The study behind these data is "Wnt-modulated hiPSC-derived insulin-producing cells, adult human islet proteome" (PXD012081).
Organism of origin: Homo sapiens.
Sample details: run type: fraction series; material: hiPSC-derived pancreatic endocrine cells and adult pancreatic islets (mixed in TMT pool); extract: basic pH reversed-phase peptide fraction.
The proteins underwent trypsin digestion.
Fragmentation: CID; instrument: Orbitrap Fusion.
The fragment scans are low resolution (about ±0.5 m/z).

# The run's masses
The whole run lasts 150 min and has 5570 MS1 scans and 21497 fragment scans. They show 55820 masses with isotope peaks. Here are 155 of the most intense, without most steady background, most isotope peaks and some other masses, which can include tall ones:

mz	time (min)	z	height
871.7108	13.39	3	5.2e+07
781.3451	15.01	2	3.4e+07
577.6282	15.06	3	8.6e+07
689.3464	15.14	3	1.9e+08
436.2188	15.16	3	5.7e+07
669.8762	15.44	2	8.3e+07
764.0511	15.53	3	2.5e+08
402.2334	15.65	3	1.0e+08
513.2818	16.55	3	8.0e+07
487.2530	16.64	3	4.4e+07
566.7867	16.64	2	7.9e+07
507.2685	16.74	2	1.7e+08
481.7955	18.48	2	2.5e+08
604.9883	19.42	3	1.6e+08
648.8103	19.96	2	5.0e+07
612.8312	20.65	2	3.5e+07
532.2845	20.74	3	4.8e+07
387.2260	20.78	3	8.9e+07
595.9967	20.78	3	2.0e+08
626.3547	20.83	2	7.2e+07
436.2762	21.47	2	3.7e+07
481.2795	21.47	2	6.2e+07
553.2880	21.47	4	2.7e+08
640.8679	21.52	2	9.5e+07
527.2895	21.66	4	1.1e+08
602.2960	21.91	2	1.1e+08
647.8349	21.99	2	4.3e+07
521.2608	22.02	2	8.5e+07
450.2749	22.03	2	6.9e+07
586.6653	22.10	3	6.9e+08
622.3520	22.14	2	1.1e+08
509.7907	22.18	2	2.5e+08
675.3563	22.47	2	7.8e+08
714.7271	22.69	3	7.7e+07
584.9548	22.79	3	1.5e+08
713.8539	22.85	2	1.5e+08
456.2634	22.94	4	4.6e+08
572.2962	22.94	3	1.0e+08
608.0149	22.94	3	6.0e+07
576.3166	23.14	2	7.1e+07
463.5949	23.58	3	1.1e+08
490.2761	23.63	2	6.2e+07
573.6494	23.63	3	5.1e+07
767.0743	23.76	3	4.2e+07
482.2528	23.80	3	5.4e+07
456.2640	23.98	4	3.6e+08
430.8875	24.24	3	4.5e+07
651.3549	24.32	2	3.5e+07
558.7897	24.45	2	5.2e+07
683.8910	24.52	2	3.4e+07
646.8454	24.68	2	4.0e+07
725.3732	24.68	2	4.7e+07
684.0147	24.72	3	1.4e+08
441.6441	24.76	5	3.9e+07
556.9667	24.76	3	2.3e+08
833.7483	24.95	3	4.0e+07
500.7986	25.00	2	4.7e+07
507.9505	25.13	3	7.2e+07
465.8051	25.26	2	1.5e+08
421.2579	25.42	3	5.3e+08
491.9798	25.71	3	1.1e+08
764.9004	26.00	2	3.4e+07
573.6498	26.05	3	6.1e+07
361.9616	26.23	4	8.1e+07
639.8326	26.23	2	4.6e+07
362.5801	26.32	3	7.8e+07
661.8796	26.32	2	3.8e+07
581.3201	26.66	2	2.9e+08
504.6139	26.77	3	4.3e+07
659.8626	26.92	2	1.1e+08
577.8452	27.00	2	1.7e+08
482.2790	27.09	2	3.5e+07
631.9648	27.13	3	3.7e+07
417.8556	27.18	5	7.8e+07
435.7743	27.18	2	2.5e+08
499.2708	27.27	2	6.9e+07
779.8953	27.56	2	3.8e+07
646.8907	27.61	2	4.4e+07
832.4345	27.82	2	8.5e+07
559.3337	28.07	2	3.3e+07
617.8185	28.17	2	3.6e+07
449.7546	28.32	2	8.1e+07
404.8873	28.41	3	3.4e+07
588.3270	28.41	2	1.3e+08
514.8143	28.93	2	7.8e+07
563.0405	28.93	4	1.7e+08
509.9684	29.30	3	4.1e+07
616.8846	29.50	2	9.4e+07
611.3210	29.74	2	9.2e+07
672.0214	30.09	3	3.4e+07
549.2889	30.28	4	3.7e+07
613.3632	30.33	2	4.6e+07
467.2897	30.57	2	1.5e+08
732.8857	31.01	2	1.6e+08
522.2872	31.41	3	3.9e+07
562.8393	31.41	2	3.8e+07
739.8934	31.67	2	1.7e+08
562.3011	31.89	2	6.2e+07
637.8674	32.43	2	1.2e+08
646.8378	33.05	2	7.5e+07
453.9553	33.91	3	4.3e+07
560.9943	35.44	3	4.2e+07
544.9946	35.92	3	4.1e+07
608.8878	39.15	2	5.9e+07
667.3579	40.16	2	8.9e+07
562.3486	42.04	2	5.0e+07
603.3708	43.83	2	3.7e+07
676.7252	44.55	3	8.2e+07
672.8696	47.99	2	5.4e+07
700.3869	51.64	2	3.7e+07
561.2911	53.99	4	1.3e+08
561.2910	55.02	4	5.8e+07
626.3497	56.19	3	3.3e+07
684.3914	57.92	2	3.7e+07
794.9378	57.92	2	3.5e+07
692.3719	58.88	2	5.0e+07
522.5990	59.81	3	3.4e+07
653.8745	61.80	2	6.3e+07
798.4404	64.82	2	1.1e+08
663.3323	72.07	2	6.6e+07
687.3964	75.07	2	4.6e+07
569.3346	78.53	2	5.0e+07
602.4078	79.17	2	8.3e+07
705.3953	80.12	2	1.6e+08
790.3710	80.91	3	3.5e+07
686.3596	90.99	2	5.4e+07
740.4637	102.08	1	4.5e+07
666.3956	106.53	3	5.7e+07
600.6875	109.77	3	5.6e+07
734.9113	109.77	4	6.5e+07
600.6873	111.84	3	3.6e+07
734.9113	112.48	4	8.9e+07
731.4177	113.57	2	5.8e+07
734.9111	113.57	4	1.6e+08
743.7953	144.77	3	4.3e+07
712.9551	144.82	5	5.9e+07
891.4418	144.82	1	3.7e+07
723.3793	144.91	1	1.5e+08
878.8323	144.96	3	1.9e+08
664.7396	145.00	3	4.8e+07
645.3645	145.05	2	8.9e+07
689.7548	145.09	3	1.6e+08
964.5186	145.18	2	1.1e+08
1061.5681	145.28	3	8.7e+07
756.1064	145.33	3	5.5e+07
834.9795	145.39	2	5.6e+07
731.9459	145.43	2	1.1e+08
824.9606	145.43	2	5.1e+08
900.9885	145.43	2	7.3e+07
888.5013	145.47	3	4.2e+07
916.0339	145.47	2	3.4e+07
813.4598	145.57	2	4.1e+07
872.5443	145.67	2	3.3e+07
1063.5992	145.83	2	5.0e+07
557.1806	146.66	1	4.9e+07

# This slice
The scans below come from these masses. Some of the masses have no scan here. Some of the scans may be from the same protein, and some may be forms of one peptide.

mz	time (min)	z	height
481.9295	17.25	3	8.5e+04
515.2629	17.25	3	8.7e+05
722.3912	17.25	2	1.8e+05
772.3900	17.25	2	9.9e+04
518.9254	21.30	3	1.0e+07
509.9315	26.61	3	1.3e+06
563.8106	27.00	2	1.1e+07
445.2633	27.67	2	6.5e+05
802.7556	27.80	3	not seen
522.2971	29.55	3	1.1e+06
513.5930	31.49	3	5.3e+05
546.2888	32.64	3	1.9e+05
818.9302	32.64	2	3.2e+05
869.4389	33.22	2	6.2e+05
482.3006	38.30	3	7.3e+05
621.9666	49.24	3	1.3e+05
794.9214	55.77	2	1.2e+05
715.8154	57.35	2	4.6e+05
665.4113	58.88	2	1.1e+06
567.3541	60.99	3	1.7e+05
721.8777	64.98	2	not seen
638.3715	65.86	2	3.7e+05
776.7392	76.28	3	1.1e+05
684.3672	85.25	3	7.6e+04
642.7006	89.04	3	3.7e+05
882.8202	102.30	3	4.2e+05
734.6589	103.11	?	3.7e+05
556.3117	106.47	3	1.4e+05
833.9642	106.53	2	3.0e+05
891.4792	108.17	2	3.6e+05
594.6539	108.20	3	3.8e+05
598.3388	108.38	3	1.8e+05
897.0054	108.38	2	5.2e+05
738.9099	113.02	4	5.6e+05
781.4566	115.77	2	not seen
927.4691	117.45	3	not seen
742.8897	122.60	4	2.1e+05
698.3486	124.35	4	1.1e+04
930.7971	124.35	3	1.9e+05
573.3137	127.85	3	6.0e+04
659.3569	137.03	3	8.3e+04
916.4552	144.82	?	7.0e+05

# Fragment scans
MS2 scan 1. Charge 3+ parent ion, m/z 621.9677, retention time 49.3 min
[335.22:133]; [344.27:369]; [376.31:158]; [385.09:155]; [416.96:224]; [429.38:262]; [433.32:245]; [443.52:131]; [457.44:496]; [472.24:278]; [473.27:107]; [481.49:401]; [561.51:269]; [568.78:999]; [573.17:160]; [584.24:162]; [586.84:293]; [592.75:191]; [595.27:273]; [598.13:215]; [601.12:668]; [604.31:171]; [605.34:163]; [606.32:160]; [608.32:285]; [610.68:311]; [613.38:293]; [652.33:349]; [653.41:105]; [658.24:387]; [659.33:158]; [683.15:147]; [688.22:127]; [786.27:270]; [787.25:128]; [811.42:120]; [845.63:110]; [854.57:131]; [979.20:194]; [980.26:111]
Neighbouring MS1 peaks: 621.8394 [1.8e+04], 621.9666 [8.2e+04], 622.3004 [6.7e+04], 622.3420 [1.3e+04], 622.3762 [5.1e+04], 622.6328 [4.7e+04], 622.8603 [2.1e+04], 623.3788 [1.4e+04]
Rank 1: unknown

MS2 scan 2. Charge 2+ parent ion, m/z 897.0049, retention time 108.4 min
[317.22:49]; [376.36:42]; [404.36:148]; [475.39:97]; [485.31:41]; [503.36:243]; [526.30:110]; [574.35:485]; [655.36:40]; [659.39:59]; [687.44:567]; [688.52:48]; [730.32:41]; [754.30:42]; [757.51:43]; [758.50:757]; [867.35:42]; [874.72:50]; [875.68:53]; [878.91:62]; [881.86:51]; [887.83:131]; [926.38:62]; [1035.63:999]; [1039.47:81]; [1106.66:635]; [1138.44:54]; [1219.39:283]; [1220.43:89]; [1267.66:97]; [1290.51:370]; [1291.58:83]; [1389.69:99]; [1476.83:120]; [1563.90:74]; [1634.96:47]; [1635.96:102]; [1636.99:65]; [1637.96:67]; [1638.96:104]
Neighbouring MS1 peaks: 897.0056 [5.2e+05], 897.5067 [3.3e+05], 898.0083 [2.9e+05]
Rank 1: [TMT6plex]-SSVALAPALVETYSR
Probability correct: 99%
Peak identities: 526.30 (y4) | 655.36 (y5) | 754.30 (y6) | 867.35 (y7) | 1035.63 (y9) | 1106.66 (y10) | 1219.39 (y11) | 1290.51 (y12) | 1389.69 (y13) | 1476.83 (y14) | 317.22 (b1) | 404.36 (b2) | 503.36 (b3) | 574.35 (b4) | 687.44 (b5) | 758.50 (b6) | 926.38 (b8) | 1039.47 (b9) | 1267.66 (b11) | 485.31 (b3-H2O) | 376.36 (a2) | 475.39 (a3) | 659.39 (a5) | 887.83 (prec-H2O 2+) | 688.52 (b5 isotope) | 1220.43 (y11 isotope) | 1291.58 (y12 isotope)

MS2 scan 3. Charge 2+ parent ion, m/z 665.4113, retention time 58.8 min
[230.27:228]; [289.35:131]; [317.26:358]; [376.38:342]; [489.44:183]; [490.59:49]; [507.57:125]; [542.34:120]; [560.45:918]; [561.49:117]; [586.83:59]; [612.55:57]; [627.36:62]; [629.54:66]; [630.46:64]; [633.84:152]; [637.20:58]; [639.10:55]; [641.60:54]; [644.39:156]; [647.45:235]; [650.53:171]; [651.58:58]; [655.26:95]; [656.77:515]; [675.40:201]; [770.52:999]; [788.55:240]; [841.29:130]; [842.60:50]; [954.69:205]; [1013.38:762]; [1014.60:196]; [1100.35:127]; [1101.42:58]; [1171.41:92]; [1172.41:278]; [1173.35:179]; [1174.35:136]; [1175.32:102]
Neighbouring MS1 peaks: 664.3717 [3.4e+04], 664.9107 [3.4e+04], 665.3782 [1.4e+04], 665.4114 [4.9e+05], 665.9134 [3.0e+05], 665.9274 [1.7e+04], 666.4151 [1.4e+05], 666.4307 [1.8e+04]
Rank 1: [TMT6plex]-SPQLDALK[TMT6plex]
Probability correct: 99%
Peak identities: 376.38 (y1) | 489.44 (y2) | 560.45 (y3) | 675.40 (y4) | 788.55 (y5) | 507.57 (y7 2+) | 317.26 (b1) | 542.34 (b3) | 770.52 (b5) | 954.69 (b7) | 289.35 (a1) | 627.36 (a4) | 656.77 (prec-H2O 2+) | 490.59 (y2 isotope) | 561.49 (y3 isotope)

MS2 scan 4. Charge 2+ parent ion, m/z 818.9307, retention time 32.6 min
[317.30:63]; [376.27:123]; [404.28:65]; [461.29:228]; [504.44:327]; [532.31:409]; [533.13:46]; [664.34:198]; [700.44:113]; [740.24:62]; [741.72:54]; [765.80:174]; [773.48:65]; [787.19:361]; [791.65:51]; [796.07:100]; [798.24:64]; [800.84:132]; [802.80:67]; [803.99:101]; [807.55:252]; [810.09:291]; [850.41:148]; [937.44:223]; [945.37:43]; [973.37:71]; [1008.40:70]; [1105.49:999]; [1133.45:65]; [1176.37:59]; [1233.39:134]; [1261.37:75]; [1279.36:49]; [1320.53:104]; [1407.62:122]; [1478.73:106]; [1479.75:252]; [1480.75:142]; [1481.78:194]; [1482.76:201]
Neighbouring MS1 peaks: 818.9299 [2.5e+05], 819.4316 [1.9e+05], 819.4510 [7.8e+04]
Rank 1: [TMT6plex]-SSGAPASWC[Carbamidomethyl]QK[TMT6plex]
Probability correct: 99%
Peak identities: 504.44 (y2) | 664.34 (y3) | 850.41 (y4) | 937.44 (y5) | 1008.40 (y6) | 1105.49 (y7) | 1176.37 (y8) | 1233.39 (y9) | 1320.53 (y10) | 317.30 (b1) | 404.28 (b2) | 461.29 (b3) | 532.31 (b4) | 700.44 (b6) | 787.19 (b7) | 973.37 (b8) | 1133.45 (b9) | 1261.37 (b10) | 945.37 (a8) | 376.27 (y1 or a2) | 810.09 (prec-H2O 2+) | 533.13 (b4 isotope)

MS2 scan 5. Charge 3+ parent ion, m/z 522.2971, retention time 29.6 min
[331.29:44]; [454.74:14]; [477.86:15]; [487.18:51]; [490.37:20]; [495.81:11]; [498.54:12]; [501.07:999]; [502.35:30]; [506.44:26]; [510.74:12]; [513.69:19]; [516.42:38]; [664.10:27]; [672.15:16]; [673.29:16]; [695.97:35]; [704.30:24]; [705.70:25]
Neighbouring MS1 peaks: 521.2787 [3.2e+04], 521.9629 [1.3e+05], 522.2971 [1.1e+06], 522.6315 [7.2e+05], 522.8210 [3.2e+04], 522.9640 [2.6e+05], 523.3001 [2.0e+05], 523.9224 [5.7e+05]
Rank 1: [TMT6plex]-ELLM[Oxidation]GDK[TMT6plex]ER
Probability correct: 90%
Peak identities: 695.97 (b8 2+) | 516.42 (prec-H2O 3+)

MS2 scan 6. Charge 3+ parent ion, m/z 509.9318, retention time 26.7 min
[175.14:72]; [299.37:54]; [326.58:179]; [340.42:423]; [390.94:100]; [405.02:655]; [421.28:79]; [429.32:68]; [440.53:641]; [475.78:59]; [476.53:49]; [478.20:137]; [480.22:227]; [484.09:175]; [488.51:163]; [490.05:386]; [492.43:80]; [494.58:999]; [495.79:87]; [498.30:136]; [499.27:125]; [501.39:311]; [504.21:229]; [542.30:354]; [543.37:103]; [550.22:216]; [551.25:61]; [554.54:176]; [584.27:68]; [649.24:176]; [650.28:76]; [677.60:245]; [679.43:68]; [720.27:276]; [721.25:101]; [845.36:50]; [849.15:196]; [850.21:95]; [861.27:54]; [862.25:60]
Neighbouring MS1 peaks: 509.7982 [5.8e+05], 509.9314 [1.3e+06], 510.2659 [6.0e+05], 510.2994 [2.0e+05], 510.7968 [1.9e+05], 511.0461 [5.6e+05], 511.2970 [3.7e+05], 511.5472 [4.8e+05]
Rank 1: [TMT6plex]-QALHEAVEMDR
Probability correct: 99%
Peak identities: 175.14 (y1) | 421.28 (y3) | 550.22 (y4) | 649.24 (y5) | 720.27 (y6) | 390.94 (y10 3+) | 429.32 (b2) | 542.30 (b3) | 679.43 (b4) | 340.42 (b4 2+) | 405.02 (b5 2+) | 440.53 (b6 2+) | 490.05 (b7 2+) | 554.54 (b8 2+) | 677.60 (b10 2+) | 504.21 (prec-H2O 3+) | 543.37 (b3 isotope) | 551.25 (y4 isotope) | 650.28 (y5 isotope) | 721.25 (y6 isotope)

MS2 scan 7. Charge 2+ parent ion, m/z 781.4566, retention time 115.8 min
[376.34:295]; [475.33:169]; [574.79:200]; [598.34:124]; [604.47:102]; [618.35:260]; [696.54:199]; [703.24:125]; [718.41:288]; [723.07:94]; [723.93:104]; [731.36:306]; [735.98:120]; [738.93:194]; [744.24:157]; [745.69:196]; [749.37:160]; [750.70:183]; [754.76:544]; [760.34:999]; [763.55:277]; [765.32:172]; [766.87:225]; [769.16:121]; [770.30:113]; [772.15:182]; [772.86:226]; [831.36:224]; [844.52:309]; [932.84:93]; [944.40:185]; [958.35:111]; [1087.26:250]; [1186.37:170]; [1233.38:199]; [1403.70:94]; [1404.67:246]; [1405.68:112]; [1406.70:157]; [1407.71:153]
Rank 1: [TMT6plex]-VC[Carbamidomethyl]ELINEVK[TMT6plex]
Probability correct: 99%
Peak identities: 376.34 (y1) | 475.33 (y2) | 604.47 (y3) | 718.41 (y4) | 831.36 (y5) | 944.40 (y6) | 618.35 (b3) | 731.36 (b4) | 844.52 (b5) | 958.35 (b6)

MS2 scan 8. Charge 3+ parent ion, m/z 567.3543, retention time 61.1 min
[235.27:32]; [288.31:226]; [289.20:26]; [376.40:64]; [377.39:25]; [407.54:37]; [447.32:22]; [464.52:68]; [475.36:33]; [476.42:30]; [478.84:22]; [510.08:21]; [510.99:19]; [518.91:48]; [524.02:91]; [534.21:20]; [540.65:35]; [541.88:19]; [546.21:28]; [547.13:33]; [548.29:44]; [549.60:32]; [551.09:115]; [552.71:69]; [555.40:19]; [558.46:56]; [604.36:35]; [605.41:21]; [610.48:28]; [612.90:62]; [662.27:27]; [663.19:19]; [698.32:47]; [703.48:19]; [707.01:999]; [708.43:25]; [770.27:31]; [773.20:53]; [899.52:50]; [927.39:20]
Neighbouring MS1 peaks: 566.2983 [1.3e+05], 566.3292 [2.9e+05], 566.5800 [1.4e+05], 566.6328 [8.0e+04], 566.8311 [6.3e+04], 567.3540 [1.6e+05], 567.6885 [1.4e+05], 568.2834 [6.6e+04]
Rank 1: [TMT6plex]-K[TMT6plex]LLNPTTADLR
Probability correct: 85%
Peak identities: 707.01 (b9 2+) | 288.31 (y2 or y5 2+)

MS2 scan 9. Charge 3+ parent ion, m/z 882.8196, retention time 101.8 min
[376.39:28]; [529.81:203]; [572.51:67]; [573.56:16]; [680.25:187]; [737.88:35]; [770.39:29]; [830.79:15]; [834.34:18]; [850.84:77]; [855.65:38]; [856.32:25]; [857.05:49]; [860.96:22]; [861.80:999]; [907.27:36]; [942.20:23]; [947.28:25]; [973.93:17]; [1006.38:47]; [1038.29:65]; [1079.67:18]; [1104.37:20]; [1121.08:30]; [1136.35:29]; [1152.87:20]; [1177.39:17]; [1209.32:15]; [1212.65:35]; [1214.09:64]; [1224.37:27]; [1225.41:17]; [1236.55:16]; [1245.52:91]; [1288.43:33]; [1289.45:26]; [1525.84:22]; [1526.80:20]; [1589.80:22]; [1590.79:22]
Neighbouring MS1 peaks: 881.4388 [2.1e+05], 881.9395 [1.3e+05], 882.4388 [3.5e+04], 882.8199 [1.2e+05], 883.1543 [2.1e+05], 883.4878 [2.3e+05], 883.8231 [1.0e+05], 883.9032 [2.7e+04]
Rank 1: [TMT6plex]-LM[Oxidation]SQELPEDWDK[TMT6plex]QPVK[TMT6plex]
Probability correct: 99%
Peak identities: 376.39 (y1) | 572.51 (y3) | 529.81 (y5 2+) | 680.25 (y7 2+) | 907.27 (y11 2+) | 1152.87 (y15 2+) | 834.34 (b5) | 947.28 (b6) | 1288.43 (b9) | 1589.80 (b11) | 1038.29 (b13 2+) | 1136.35 (b15 2+) | 573.56 (y3 isotope) | 1289.45 (b9 isotope) | 1590.79 (b11 isotope)

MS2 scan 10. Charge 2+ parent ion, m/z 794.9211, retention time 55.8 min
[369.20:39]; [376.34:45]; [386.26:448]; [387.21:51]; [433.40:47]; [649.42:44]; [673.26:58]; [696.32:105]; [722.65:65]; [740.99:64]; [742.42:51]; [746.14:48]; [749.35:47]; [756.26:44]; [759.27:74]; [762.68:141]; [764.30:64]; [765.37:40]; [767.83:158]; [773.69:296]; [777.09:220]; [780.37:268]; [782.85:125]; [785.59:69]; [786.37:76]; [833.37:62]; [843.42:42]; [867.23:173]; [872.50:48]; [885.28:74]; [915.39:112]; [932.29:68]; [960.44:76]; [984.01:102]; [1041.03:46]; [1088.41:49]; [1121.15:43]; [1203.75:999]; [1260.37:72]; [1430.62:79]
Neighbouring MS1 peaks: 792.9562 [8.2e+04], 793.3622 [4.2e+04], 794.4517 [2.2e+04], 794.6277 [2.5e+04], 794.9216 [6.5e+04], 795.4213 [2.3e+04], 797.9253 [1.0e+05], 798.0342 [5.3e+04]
Rank 1: [TMT6plex]-VSGSLC[Carbamidomethyl]VGVDPNR
Probability correct: 99%
Peak identities: 386.26 (y3) | 756.26 (y7) | 1260.37 (y12) | 673.26 (b5) | 833.37 (b6) | 932.29 (b7) | 1088.41 (b9) | 1203.75 (b10) | 369.20 (y3-NH3) | 915.39 (b7-NH3) | 387.21 (y3 isotope)

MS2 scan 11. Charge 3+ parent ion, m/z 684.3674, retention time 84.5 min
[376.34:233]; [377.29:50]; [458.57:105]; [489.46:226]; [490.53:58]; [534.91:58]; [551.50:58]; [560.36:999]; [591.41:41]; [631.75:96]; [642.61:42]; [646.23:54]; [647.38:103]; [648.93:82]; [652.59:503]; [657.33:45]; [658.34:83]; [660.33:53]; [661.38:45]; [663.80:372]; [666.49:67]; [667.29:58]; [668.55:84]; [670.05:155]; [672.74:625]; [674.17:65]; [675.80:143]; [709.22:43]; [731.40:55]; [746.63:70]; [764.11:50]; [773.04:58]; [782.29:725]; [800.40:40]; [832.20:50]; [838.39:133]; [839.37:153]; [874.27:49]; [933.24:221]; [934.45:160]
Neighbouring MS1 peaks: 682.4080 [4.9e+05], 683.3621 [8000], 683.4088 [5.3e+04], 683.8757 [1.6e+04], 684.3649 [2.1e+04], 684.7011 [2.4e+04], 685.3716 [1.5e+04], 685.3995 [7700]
Rank 1: [TMT6plex]-TEAAETTPM[Oxidation]WQALK[TMT6plex]
Probability correct: 99%
Peak identities: 376.34 (y1) | 489.46 (y2) | 560.36 (y3) | 731.40 (b5) | 933.24 (b7) | 782.29 (b12 2+) | 838.39 (b13 2+) | 377.29 (y1 isotope) | 490.53 (y2 isotope)

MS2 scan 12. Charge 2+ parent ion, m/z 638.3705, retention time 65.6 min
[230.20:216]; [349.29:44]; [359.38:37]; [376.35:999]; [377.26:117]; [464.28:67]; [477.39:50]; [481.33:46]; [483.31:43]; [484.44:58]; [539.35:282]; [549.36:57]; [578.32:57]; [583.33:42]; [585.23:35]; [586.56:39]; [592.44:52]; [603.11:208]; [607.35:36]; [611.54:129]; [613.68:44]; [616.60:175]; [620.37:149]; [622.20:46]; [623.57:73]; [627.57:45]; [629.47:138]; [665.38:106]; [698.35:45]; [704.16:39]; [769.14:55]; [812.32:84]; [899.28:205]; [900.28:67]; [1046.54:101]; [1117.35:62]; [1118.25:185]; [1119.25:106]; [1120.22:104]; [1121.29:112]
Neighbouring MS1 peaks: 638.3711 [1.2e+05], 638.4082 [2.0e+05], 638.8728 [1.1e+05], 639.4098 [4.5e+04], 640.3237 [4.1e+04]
Rank 1: [TMT6plex]-FSFSTTK[TMT6plex]
Probability correct: 99%
Peak identities: 376.35 (y1) | 477.39 (y2) | 578.32 (y3) | 665.38 (y4) | 812.32 (y5) | 899.28 (y6) | 464.28 (b2) | 611.54 (b3) | 698.35 (b4) | 349.29 (a1) | 583.33 (a3) | 629.47 (prec-H2O 2+)

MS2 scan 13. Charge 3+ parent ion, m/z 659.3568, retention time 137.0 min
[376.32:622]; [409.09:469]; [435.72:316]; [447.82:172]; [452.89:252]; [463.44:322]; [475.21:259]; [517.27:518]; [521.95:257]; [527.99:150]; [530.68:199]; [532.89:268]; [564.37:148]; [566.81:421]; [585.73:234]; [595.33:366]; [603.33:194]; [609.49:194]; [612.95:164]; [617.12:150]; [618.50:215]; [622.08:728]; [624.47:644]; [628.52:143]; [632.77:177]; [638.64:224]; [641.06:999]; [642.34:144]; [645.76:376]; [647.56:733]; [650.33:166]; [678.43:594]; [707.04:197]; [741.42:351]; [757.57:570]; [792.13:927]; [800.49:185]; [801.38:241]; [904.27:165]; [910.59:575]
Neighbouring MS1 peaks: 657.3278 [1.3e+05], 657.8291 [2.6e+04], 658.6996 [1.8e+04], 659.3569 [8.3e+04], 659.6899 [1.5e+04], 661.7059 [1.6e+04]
Rank 1: [TMT6plex]-VAEVIYC[Carbamidomethyl]SFGGTSK[TMT6plex]
Probability correct: 99%
Peak identities: 376.32 (y1) | 463.44 (y2) | 564.37 (y3) | 678.43 (y5) | 618.50 (y9 2+) | 628.52 (b4) | 741.42 (b5) | 532.89 (b7 2+) | 650.33 (b9 2+) | 707.04 (b11 2+) | 757.57 (b12 2+) | 801.38 (b13 2+) | 603.33 (y4-H2O) | 527.99 (y8-H2O 2+) | 609.49 (y9-H2O 2+) | 641.06 (b9-H2O 2+) | 792.13 (b13-H2O 2+)

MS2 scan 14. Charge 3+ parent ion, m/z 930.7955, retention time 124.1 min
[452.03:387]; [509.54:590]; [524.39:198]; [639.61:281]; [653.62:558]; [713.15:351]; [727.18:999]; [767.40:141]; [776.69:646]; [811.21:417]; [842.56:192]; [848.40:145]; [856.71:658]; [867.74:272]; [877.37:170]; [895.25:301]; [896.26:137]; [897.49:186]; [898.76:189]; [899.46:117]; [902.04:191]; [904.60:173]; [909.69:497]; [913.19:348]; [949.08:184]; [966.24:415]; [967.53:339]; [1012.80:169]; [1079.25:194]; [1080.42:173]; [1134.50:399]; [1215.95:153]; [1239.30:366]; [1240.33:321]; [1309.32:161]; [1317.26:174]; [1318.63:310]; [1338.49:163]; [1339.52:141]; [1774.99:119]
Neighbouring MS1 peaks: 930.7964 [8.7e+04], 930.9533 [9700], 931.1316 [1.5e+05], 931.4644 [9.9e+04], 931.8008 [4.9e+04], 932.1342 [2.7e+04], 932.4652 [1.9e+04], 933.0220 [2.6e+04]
Rank 1: [TMT6plex]-TK[TMT6plex]VDDC[Carbamidomethyl]QFVC[Carbamidomethyl]IAQQDYWR
Probability correct: 99%
Peak identities: 524.39 (y3) | 895.25 (y6) | 966.24 (y7) | 1079.25 (y8) | 1239.30 (y9) | 1338.49 (y10) | 452.03 (b4 2+) | 509.54 (b5 2+) | 653.62 (b7 2+) | 727.18 (b8 2+) | 776.69 (b9 2+) | 856.71 (b10 2+) | 913.19 (b11 2+) | 1012.80 (b13 2+) | 1134.50 (b15 2+) | 1215.95 (b16 2+) | 877.37 (y6-H2O) | 767.40 (b9-H2O 2+ or y5) | 896.26 (y6 isotope) | 1240.33 (y9 isotope) | 1339.52 (y10 isotope)

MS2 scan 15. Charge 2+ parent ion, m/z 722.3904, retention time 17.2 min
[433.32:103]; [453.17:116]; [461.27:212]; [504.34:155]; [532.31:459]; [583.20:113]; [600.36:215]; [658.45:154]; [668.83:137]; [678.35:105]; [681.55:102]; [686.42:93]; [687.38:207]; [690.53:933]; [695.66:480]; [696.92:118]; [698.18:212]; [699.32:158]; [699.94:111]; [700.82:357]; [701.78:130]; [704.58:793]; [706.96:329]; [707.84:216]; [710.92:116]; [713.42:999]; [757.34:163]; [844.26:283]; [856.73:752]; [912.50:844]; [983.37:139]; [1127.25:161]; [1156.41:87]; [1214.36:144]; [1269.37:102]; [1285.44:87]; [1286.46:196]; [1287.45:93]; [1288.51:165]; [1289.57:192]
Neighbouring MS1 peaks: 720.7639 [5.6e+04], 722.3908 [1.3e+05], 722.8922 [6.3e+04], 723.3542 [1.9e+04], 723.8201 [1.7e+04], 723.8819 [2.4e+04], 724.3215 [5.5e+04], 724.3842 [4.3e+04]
Rank 1: [TMT6plex]-SGSAPQSPGASIR
Probability correct: 99%
Peak identities: 600.36 (y6) | 687.38 (y7) | 912.50 (y9) | 461.27 (b3) | 532.31 (b4) | 757.34 (b6) | 433.32 (a3) | 504.34 (a4) | 713.42 (prec-H2O 2+)

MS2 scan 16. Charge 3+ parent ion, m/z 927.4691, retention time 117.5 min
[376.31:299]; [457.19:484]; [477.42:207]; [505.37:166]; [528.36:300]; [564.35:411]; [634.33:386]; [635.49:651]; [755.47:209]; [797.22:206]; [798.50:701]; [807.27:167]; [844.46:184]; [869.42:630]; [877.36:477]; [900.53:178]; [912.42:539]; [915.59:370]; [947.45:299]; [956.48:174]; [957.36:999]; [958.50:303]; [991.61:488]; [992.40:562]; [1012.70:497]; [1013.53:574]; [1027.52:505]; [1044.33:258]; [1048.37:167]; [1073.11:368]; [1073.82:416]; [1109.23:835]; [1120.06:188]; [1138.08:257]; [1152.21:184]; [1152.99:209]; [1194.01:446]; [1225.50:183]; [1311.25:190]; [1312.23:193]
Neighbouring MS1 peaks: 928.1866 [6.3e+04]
Rank 1: [TMT6plex]-VASM[Oxidation]PLISSTC[Carbamidomethyl]DM[Oxidation]VSAAYASTK[TMT6plex]
Probability correct: 99%
Peak identities: 376.31 (y1) | 477.42 (y2) | 564.35 (y3) | 635.49 (y4) | 798.50 (y5) | 869.42 (y6) | 1027.52 (y8) | 912.42 (y15 2+) | 634.33 (b4) | 844.46 (b6) | 957.36 (b7) | 877.36 (b14 2+) | 956.48 (b16 2+) | 992.40 (b17 2+) | 1109.23 (b19 2+) | 1152.99 (b20 2+) | 947.45 (b16-H2O 2+) | 1194.01 (b21-H2O 2+) | 1073.82 (b18 2+ or y18 2+) | 958.50 (b7 isotope)

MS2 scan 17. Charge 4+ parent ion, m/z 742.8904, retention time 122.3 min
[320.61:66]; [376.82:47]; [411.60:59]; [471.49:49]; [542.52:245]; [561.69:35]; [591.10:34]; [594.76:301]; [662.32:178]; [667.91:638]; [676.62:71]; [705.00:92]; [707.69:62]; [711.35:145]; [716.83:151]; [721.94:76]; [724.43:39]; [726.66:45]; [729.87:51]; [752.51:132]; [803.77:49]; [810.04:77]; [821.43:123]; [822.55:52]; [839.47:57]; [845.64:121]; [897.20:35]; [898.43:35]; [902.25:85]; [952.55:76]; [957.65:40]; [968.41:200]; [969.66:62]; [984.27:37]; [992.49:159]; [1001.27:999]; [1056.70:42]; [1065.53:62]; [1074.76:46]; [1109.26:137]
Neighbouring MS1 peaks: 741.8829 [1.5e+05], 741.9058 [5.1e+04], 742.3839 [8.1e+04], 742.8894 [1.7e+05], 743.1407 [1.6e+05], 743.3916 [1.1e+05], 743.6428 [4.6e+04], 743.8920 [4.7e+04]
Rank 1: [TMT6plex]-LQAPLSEPTLSQHTHDYPYSLVSR
Probability correct: 99%
Peak identities: 724.43 (y6) | 821.43 (y7) | 845.64 (y14 2+) | 902.25 (y15 2+) | 952.55 (y16 2+) | 1001.27 (y17 2+) | 667.91 (y17 3+) | 1109.26 (y19 2+) | 542.52 (b3) | 752.51 (b5) | 839.47 (b6) | 968.41 (b7) | 1074.76 (b17 2+) | 716.83 (b17 3+) | 705.00 (y18-H2O 3+ or y18-NH3 3+)

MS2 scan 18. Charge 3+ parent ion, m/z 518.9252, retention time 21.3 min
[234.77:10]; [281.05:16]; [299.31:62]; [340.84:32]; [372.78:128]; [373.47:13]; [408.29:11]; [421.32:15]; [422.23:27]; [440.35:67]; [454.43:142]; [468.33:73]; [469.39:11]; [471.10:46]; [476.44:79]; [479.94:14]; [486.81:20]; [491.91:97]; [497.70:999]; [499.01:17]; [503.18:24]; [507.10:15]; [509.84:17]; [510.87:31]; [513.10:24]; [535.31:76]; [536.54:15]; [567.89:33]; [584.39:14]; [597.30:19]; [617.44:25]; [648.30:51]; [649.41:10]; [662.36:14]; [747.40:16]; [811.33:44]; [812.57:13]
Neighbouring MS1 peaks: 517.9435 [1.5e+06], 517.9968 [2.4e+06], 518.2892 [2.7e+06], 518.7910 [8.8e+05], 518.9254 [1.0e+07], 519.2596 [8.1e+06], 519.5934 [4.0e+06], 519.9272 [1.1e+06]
Rank 1: [TMT6plex]-THEM[Oxidation]YLNVM[Oxidation]R
Probability correct: 99%
Peak identities: 535.31 (y4) | 648.30 (y5) | 811.33 (y6) | 468.33 (b2) | 299.31 (b3 2+) | 372.78 (b4 2+) | 454.43 (b5 2+) | 510.87 (b6 2+) | 567.89 (b7 2+) | 617.44 (b8 2+) | 440.35 (a2) | 513.10 (prec-H2O 3+) | 469.39 (b2 isotope) | 649.41 (y5 isotope)

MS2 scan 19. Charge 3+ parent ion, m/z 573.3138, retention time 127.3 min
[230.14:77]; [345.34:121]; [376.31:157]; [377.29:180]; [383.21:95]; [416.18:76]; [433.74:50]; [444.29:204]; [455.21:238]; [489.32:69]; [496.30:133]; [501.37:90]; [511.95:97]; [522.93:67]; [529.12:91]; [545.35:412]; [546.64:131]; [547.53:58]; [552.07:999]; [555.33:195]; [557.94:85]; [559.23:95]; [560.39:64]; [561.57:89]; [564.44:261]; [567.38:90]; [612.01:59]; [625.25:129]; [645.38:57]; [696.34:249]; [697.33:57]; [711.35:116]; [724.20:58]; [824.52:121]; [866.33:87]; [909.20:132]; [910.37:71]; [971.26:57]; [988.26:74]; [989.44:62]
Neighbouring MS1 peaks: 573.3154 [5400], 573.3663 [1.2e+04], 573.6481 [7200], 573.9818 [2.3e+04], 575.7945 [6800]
Rank 1: [TMT6plex]-M[Oxidation]LSFQGLAELAHR
Probability correct: 99%
Peak identities: 383.21 (y3) | 496.30 (y4) | 625.25 (y5) | 696.34 (y6) | 866.33 (y8) | 433.74 (y8 2+) | 377.29 (b1) | 724.20 (b4) | 455.21 (b6 2+) | 511.95 (b7 2+) | 612.01 (b9 2+) | 559.23 (b3-H2O) | 824.52 (a5) | 567.38 (prec-H2O 3+) | 697.33 (y6 isotope)

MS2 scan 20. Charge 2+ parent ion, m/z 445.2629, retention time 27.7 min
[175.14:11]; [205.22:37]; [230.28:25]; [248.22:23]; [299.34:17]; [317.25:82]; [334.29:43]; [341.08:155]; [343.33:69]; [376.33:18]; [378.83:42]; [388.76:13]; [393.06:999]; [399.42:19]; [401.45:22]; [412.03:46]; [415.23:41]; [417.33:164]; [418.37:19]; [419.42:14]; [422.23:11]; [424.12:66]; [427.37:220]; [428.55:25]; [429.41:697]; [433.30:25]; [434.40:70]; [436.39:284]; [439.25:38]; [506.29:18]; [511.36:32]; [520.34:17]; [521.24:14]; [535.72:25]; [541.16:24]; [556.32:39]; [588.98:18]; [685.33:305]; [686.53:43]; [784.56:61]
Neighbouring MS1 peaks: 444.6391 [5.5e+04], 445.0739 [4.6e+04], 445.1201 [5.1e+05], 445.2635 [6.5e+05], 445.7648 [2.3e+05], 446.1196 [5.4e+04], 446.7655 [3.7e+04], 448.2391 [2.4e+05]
Rank 1: not identified

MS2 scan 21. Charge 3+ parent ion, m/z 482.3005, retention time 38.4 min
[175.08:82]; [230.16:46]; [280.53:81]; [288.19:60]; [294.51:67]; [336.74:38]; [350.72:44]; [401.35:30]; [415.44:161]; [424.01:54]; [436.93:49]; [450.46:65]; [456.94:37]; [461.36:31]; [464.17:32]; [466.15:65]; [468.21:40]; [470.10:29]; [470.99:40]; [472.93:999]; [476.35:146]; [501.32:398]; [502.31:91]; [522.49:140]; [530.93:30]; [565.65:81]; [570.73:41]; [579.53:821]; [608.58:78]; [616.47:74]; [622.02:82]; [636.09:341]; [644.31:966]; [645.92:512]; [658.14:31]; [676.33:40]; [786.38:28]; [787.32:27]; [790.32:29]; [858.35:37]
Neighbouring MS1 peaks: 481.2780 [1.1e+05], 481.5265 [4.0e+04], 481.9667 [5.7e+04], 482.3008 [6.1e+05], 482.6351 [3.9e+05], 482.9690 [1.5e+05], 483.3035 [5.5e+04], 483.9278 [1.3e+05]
Rank 1: [TMT6plex]-K[TMT6plex]LEDVNIR
Probability correct: 99%
Peak identities: 175.08 (y1) | 288.19 (y2) | 501.32 (y4) | 616.47 (y5) | 858.35 (y7) | 350.72 (b2 2+) | 415.44 (b3 2+) | 472.93 (b4 2+) | 522.49 (b5 2+) | 579.53 (b6 2+) | 636.09 (b7 2+) | 476.35 (prec-H2O 3+) | 502.31 (y4 isotope)

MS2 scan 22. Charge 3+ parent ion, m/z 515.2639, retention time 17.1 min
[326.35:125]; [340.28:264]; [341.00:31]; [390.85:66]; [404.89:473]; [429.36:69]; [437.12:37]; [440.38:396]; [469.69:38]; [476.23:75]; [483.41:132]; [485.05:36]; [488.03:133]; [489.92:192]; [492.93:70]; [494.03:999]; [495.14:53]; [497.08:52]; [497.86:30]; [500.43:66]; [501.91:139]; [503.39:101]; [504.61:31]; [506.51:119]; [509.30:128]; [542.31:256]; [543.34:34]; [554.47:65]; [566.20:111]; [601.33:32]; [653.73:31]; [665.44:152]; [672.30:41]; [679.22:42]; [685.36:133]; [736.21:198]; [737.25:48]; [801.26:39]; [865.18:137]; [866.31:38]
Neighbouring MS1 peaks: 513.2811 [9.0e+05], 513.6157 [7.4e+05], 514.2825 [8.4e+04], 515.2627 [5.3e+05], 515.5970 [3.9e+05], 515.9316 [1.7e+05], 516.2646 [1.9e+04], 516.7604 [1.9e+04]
Compared with scan 6, this peptide measures about 16.00 Da heavier. The peaks in common include that scan's b2, b3, b4 2+, b5 2+, b6 2+, b7 2+ and b8 2+. Shifted by that mass, divided by the ion's charge: scan 6's b10 2+ to 685.36, y3 to 437.12, y4 to 566.20, y5 to 665.44, y6 to 736.21.
Rank 1: [TMT6plex]-QALHEAVEM[Oxidation]DR
Probability correct: 99%
Peak identities: 437.12 (y3) | 566.20 (y4) | 665.44 (y5) | 736.21 (y6) | 865.18 (y7) | 501.91 (y8 2+) | 429.36 (b2) | 542.31 (b3) | 340.28 (b4 2+) | 404.89 (b5 2+) | 440.38 (b6 2+) | 489.92 (b7 2+) | 554.47 (b8 2+) | 685.36 (b10 2+) | 509.30 (prec-H2O 3+) | 543.34 (b3 isotope) | 737.25 (y6 isotope) | 866.31 (y7 isotope)

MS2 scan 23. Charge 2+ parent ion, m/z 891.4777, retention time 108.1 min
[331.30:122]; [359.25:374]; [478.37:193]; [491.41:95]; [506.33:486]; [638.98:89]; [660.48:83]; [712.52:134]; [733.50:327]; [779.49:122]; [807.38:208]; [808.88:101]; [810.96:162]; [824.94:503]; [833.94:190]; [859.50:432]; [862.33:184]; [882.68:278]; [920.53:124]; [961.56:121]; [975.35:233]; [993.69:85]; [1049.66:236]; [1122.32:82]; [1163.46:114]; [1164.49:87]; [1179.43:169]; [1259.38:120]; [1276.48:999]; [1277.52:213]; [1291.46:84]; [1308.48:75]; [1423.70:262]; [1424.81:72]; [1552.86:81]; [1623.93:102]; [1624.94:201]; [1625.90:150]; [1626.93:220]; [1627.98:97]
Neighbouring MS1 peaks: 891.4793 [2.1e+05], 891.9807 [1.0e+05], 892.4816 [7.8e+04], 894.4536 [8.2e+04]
Rank 1: [TMT6plex]-EFPGFLENQK[TMT6plex]D
Probability correct: 99%
Peak identities: 491.41 (y2) | 733.50 (y4) | 862.33 (y5) | 975.35 (y6) | 1122.32 (y7) | 1179.43 (y8) | 1276.48 (y9) | 638.98 (y9 2+) | 1423.70 (y10) | 712.52 (y10 2+) | 359.25 (b1) | 506.33 (b2) | 660.48 (b4) | 807.38 (b5) | 920.53 (b6) | 1049.66 (b7) | 1163.46 (b8) | 1291.46 (b9) | 824.94 (b10 2+) | 331.30 (a1) | 478.37 (a2) | 779.49 (a5) | 882.68 (prec-H2O 2+) | 1164.49 (b8 isotope) | 1277.52 (y9 isotope) | 1424.81 (y10 isotope)

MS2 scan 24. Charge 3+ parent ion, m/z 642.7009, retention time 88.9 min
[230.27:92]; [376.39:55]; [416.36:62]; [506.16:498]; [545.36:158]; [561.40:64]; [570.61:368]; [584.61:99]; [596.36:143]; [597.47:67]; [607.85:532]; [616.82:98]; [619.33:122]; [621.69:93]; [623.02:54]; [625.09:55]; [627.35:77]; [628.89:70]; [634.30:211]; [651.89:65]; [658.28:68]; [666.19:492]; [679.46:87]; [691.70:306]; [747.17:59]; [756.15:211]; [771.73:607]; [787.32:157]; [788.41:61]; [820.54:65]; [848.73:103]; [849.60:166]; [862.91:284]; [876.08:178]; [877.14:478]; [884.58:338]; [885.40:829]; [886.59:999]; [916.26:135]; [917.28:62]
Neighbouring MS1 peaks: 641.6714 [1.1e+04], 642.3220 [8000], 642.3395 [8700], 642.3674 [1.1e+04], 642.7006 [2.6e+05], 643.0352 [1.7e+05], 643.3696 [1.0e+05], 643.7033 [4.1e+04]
Rank 1: [TMT6plex]-WELEEGK[TMT6plex]PNPLR
Probability correct: 99%
Peak identities: 596.36 (y5) | 506.16 (y7 2+) | 570.61 (y8 2+) | 691.70 (y10 2+) | 756.15 (y11 2+) | 416.36 (b1) | 545.36 (b2) | 658.28 (b3) | 787.32 (b4) | 916.26 (b5) | 666.19 (b7 2+) | 771.73 (b9 2+) | 561.40 (y8-H2O 2+) | 597.47 (y5 isotope) | 788.41 (b4 isotope) | 917.28 (b5 isotope)

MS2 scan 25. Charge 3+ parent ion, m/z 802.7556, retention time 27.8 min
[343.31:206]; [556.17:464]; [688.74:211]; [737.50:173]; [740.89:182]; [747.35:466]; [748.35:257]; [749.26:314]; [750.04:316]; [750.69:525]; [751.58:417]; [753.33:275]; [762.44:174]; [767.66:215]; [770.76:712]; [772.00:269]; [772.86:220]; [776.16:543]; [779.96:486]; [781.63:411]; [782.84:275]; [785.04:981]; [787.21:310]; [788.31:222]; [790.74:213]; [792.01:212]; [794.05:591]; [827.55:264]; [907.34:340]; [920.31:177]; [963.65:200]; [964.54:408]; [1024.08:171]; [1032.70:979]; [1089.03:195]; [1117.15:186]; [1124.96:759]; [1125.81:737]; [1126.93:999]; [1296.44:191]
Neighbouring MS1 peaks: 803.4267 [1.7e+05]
Rank 1: [TMT6plex]-IHSGEK[TMT6plex]PYEC[Carbamidomethyl]PNC[Carbamidomethyl]K[TMT6plex]
Probability correct: 99%
Peak identities: 747.35 (y4) | 907.34 (y5) | 1296.44 (y8) | 827.55 (y9 2+) | 920.31 (y11 2+) | 1032.70 (y13 2+) | 688.74 (y13 3+) | 343.31 (b1) | 753.33 (b5) | 556.17 (b6 2+) | 750.69 (b9 2+) | 748.35 (y4 isotope)

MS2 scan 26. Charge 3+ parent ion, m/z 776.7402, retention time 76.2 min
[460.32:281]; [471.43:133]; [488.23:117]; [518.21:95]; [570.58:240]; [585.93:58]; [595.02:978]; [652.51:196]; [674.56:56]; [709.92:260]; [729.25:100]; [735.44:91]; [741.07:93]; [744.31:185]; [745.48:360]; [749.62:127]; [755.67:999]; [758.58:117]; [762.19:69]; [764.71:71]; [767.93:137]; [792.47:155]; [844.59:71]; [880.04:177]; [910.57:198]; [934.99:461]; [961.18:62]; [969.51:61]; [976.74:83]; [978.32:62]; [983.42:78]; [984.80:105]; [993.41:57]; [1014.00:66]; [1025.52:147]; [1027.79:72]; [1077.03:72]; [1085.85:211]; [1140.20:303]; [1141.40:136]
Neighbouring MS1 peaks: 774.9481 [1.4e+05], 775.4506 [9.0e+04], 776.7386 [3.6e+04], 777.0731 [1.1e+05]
Rank 1: [TMT6plex]-IQVPQDDDARTDAVDSVVR
Probability correct: 99%
Peak identities: 460.32 (y4) | 674.56 (y6) | 745.48 (y7) | 595.02 (y11 2+) | 652.51 (y12 2+) | 709.92 (y13 2+) | 880.04 (y16 2+) | 993.41 (y18 2+) | 471.43 (b2) | 570.58 (b3) | 910.57 (b6) | 1025.52 (b7) | 792.47 (b12 2+) | 934.99 (b15 2+) | 585.93 (y11-H2O 2+) | 758.58 (y14-H2O 2+) | 969.51 (b16-H2O 2+)

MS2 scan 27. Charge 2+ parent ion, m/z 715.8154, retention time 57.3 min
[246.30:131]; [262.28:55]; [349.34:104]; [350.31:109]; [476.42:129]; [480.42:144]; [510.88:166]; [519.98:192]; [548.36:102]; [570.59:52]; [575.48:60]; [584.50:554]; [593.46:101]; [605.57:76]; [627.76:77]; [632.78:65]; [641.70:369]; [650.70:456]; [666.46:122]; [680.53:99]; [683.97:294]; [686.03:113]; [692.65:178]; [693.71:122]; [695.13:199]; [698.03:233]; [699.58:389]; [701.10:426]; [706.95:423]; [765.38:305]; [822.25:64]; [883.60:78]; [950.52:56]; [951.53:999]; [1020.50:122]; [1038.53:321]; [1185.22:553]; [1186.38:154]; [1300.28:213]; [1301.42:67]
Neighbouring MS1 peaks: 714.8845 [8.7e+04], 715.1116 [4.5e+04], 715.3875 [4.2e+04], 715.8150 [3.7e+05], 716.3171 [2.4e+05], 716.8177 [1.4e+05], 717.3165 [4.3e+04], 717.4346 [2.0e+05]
Rank 1: [TMT6plex]-GTC[Carbamidomethyl]GC[Carbamidomethyl]GESFNI
Probability correct: 99%
Peak identities: 246.30 (y2) | 480.42 (y4) | 666.46 (y6) | 883.60 (y8) | 548.36 (b3) | 605.57 (b4) | 765.38 (b5) | 951.53 (b7) | 1038.53 (b8) | 1020.50 (b8-H2O) | 706.95 (prec-H2O 2+)

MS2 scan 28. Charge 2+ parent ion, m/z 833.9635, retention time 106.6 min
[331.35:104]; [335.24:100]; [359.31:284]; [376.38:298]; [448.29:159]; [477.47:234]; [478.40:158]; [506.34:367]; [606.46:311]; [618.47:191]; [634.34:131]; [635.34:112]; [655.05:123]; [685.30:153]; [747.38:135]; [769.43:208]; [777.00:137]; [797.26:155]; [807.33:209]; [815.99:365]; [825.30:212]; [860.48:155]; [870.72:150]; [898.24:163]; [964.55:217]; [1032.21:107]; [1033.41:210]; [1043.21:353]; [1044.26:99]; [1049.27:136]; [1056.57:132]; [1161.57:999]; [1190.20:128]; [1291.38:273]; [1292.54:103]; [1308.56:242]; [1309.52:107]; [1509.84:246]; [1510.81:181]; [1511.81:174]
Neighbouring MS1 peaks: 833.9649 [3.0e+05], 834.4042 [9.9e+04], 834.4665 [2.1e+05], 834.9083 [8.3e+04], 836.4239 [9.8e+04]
Relative to scan 23, the neutral mass is about 115.03 Da lighter. Shared peaks include scan 23's b2 and b5. Shifted by that mass: that scan's y2 to 376.38 (y1 here), y4 to 618.47 (y3 here), y5 to 747.38 (y4 here), y6 to 860.48 (y5 here), y9 to 1161.57 (y8 here).
Rank 1: [TMT6plex]-EFPGFLENQK[TMT6plex]
Probability correct: 99%
Peak identities: 376.38 (y1) | 618.47 (y3) | 747.38 (y4) | 860.48 (y5) | 1161.57 (y8) | 1308.56 (y9) | 655.05 (y9 2+) | 506.34 (b2) | 807.33 (b5) | 331.35 (a1) | 359.31 (b1 or y1-NH3) | 1309.52 (y9 isotope)

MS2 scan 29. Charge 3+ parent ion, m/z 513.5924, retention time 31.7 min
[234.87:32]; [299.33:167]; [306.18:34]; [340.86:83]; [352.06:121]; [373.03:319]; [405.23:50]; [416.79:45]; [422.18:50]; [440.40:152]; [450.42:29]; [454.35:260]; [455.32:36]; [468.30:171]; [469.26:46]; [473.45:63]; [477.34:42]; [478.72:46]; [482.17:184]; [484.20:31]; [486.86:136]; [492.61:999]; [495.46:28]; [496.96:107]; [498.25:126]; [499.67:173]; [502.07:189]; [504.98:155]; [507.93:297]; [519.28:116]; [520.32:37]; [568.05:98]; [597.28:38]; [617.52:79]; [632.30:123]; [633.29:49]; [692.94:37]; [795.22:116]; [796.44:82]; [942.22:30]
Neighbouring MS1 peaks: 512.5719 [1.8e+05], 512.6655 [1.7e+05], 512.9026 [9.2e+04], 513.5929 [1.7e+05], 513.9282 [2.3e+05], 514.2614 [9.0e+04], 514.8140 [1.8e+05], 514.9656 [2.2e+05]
Relative to scan 18, the neutral mass is about 16.00 Da lighter. Shared peaks include scan 18's b2, b3 2+, b4 2+, b5 2+, b7 2+ and b8 2+. Shifted by that mass: scan 18's y4 to 519.28, y5 to 632.30.
Rank 1: [TMT6plex]-THEM[Oxidation]YLNVMR
Probability correct: 99%
Peak identities: 306.18 (y2) | 405.23 (y3) | 519.28 (y4) | 632.30 (y5) | 468.30 (b2) | 234.87 (b2 2+) | 597.28 (b3) | 299.33 (b3 2+) | 373.03 (b4 2+) | 454.35 (b5 2+) | 568.05 (b7 2+) | 617.52 (b8 2+) | 507.93 (prec-H2O 3+) | 469.26 (b2 isotope) | 520.32 (y4 isotope) | 633.29 (y5 isotope)

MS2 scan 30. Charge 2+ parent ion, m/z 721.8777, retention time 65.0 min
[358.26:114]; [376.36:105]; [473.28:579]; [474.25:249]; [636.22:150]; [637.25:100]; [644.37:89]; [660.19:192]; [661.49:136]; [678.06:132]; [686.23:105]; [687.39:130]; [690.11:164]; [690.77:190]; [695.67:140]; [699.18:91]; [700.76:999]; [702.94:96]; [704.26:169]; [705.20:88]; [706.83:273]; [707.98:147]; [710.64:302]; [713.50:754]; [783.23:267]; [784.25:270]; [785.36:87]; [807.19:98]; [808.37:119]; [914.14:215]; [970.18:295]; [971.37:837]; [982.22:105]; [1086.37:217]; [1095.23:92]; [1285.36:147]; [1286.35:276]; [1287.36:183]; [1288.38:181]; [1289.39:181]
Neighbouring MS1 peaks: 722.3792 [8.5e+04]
Rank 1: [TMT6plex]-QDYFPTLSSR
Probability correct: 90%
Peak identities: 660.19 (y6) | 807.19 (y7) | 473.28 (b2) | 636.22 (b3) | 783.23 (b4) | 474.25 (b2 isotope)

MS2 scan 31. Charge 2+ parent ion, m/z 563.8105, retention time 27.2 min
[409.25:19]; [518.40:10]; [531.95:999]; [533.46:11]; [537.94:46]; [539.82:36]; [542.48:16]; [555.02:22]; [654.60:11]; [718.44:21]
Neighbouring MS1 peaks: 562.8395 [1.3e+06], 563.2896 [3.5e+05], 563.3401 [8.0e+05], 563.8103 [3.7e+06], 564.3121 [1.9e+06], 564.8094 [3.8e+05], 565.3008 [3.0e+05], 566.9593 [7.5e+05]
Rank 1: [TMT6plex]-M[Oxidation]VIEYAR
Probability correct: 90%
Peak identities: 409.25 (y3) | 718.44 (b4) | 555.02 (prec-H2O 2+)

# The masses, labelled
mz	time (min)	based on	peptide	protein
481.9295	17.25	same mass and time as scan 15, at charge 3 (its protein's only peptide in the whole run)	[TMT6plex]-SGSAPQSPGASIR	NEO1 (rests on one peptide)
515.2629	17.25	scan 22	[TMT6plex]-QALHEAVEM[Oxidation]DR	ALPL
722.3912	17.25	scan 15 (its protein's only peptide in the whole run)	[TMT6plex]-SGSAPQSPGASIR	NEO1 (rests on one peptide)
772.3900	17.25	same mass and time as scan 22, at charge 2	[TMT6plex]-QALHEAVEM[Oxidation]DR	ALPL
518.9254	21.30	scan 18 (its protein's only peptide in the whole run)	[TMT6plex]-THEM[Oxidation]YLNVM[Oxidation]R	PIK3C3 (rests on one peptide)
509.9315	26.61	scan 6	[TMT6plex]-QALHEAVEMDR	ALPL
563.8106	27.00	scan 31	[TMT6plex]-M[Oxidation]VIEYAR	HEXB
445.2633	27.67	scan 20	unlabelled	-
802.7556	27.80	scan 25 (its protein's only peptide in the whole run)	[TMT6plex]-IHSGEK[TMT6plex]PYEC[Carbamidomethyl]PNC[Carbamidomethyl]K[TMT6plex]	ZEB1 (or a close relative) (rests on one peptide)
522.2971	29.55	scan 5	[TMT6plex]-ELLM[Oxidation]GDK[TMT6plex]ER	TGFBRAP1
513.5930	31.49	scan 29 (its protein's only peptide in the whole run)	[TMT6plex]-THEM[Oxidation]YLNVMR	PIK3C3 (rests on one peptide)
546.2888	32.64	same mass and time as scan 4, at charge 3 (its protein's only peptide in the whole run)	[TMT6plex]-SSGAPASWC[Carbamidomethyl]QK[TMT6plex]	DHX40 (rests on one peptide)
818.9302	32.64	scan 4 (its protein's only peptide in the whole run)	[TMT6plex]-SSGAPASWC[Carbamidomethyl]QK[TMT6plex]	DHX40 (rests on one peptide)
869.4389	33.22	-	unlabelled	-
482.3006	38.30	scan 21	[TMT6plex]-K[TMT6plex]LEDVNIR	TPD52
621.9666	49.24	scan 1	unlabelled	-
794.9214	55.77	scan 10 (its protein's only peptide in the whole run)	[TMT6plex]-VSGSLC[Carbamidomethyl]VGVDPNR	CPA2 (rests on one peptide)
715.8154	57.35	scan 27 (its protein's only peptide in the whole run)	[TMT6plex]-GTC[Carbamidomethyl]GC[Carbamidomethyl]GESFNI	ISCA1 (rests on one peptide)
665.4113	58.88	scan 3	[TMT6plex]-SPQLDALK[TMT6plex]	ERMP1
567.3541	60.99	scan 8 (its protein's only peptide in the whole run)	[TMT6plex]-K[TMT6plex]LLNPTTADLR	AVL9 (rests on one peptide)
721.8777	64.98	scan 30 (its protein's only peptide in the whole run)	[TMT6plex]-QDYFPTLSSR	PLXNA2 (rests on one peptide)
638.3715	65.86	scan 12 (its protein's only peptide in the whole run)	[TMT6plex]-FSFSTTK[TMT6plex]	CNTNAP2 (rests on one peptide)
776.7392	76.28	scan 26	[TMT6plex]-IQVPQDDDARTDAVDSVVR	SND1
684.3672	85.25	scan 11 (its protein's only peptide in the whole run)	[TMT6plex]-TEAAETTPM[Oxidation]WQALK[TMT6plex]	SLC35B2 (rests on one peptide)
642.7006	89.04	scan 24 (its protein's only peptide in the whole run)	[TMT6plex]-WELEEGK[TMT6plex]PNPLR	CECR2 (rests on one peptide)
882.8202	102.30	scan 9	[TMT6plex]-LM[Oxidation]SQELPEDWDK[TMT6plex]QPVK[TMT6plex]	P4HB
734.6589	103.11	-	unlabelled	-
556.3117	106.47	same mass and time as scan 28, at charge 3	[TMT6plex]-EFPGFLENQK[TMT6plex]	S100A10
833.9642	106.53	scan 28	[TMT6plex]-EFPGFLENQK[TMT6plex]	S100A10
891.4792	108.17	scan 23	[TMT6plex]-EFPGFLENQK[TMT6plex]D	S100A10
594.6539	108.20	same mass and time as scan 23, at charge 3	[TMT6plex]-EFPGFLENQK[TMT6plex]D	S100A10
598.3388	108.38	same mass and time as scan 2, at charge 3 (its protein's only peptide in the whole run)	[TMT6plex]-SSVALAPALVETYSR	MED23 (rests on one peptide)
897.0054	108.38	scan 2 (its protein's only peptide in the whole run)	[TMT6plex]-SSVALAPALVETYSR	MED23 (rests on one peptide)
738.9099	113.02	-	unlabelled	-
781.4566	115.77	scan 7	[TMT6plex]-VC[Carbamidomethyl]ELINEVK[TMT6plex]	ZNF618
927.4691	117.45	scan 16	[TMT6plex]-VASM[Oxidation]PLISSTC[Carbamidomethyl]DM[Oxidation]VSAAYASTK[TMT6plex]	PLIN3
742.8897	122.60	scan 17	[TMT6plex]-LQAPLSEPTLSQHTHDYPYSLVSR	TMEM214
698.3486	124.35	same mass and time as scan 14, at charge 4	[TMT6plex]-TK[TMT6plex]VDDC[Carbamidomethyl]QFVC[Carbamidomethyl]IAQQDYWR	RAPGEF6
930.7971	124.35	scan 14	[TMT6plex]-TK[TMT6plex]VDDC[Carbamidomethyl]QFVC[Carbamidomethyl]IAQQDYWR	RAPGEF6
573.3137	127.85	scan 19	[TMT6plex]-M[Oxidation]LSFQGLAELAHR	OGT
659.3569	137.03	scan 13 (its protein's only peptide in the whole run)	[TMT6plex]-VAEVIYC[Carbamidomethyl]SFGGTSK[TMT6plex]	USP32 (rests on one peptide)
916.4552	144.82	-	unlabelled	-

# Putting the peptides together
- Scans 23 and 28: 2 peptides of Protein S100-A10 (S100A10, P60903). These scans cover residues 38-48 of its 97 residues.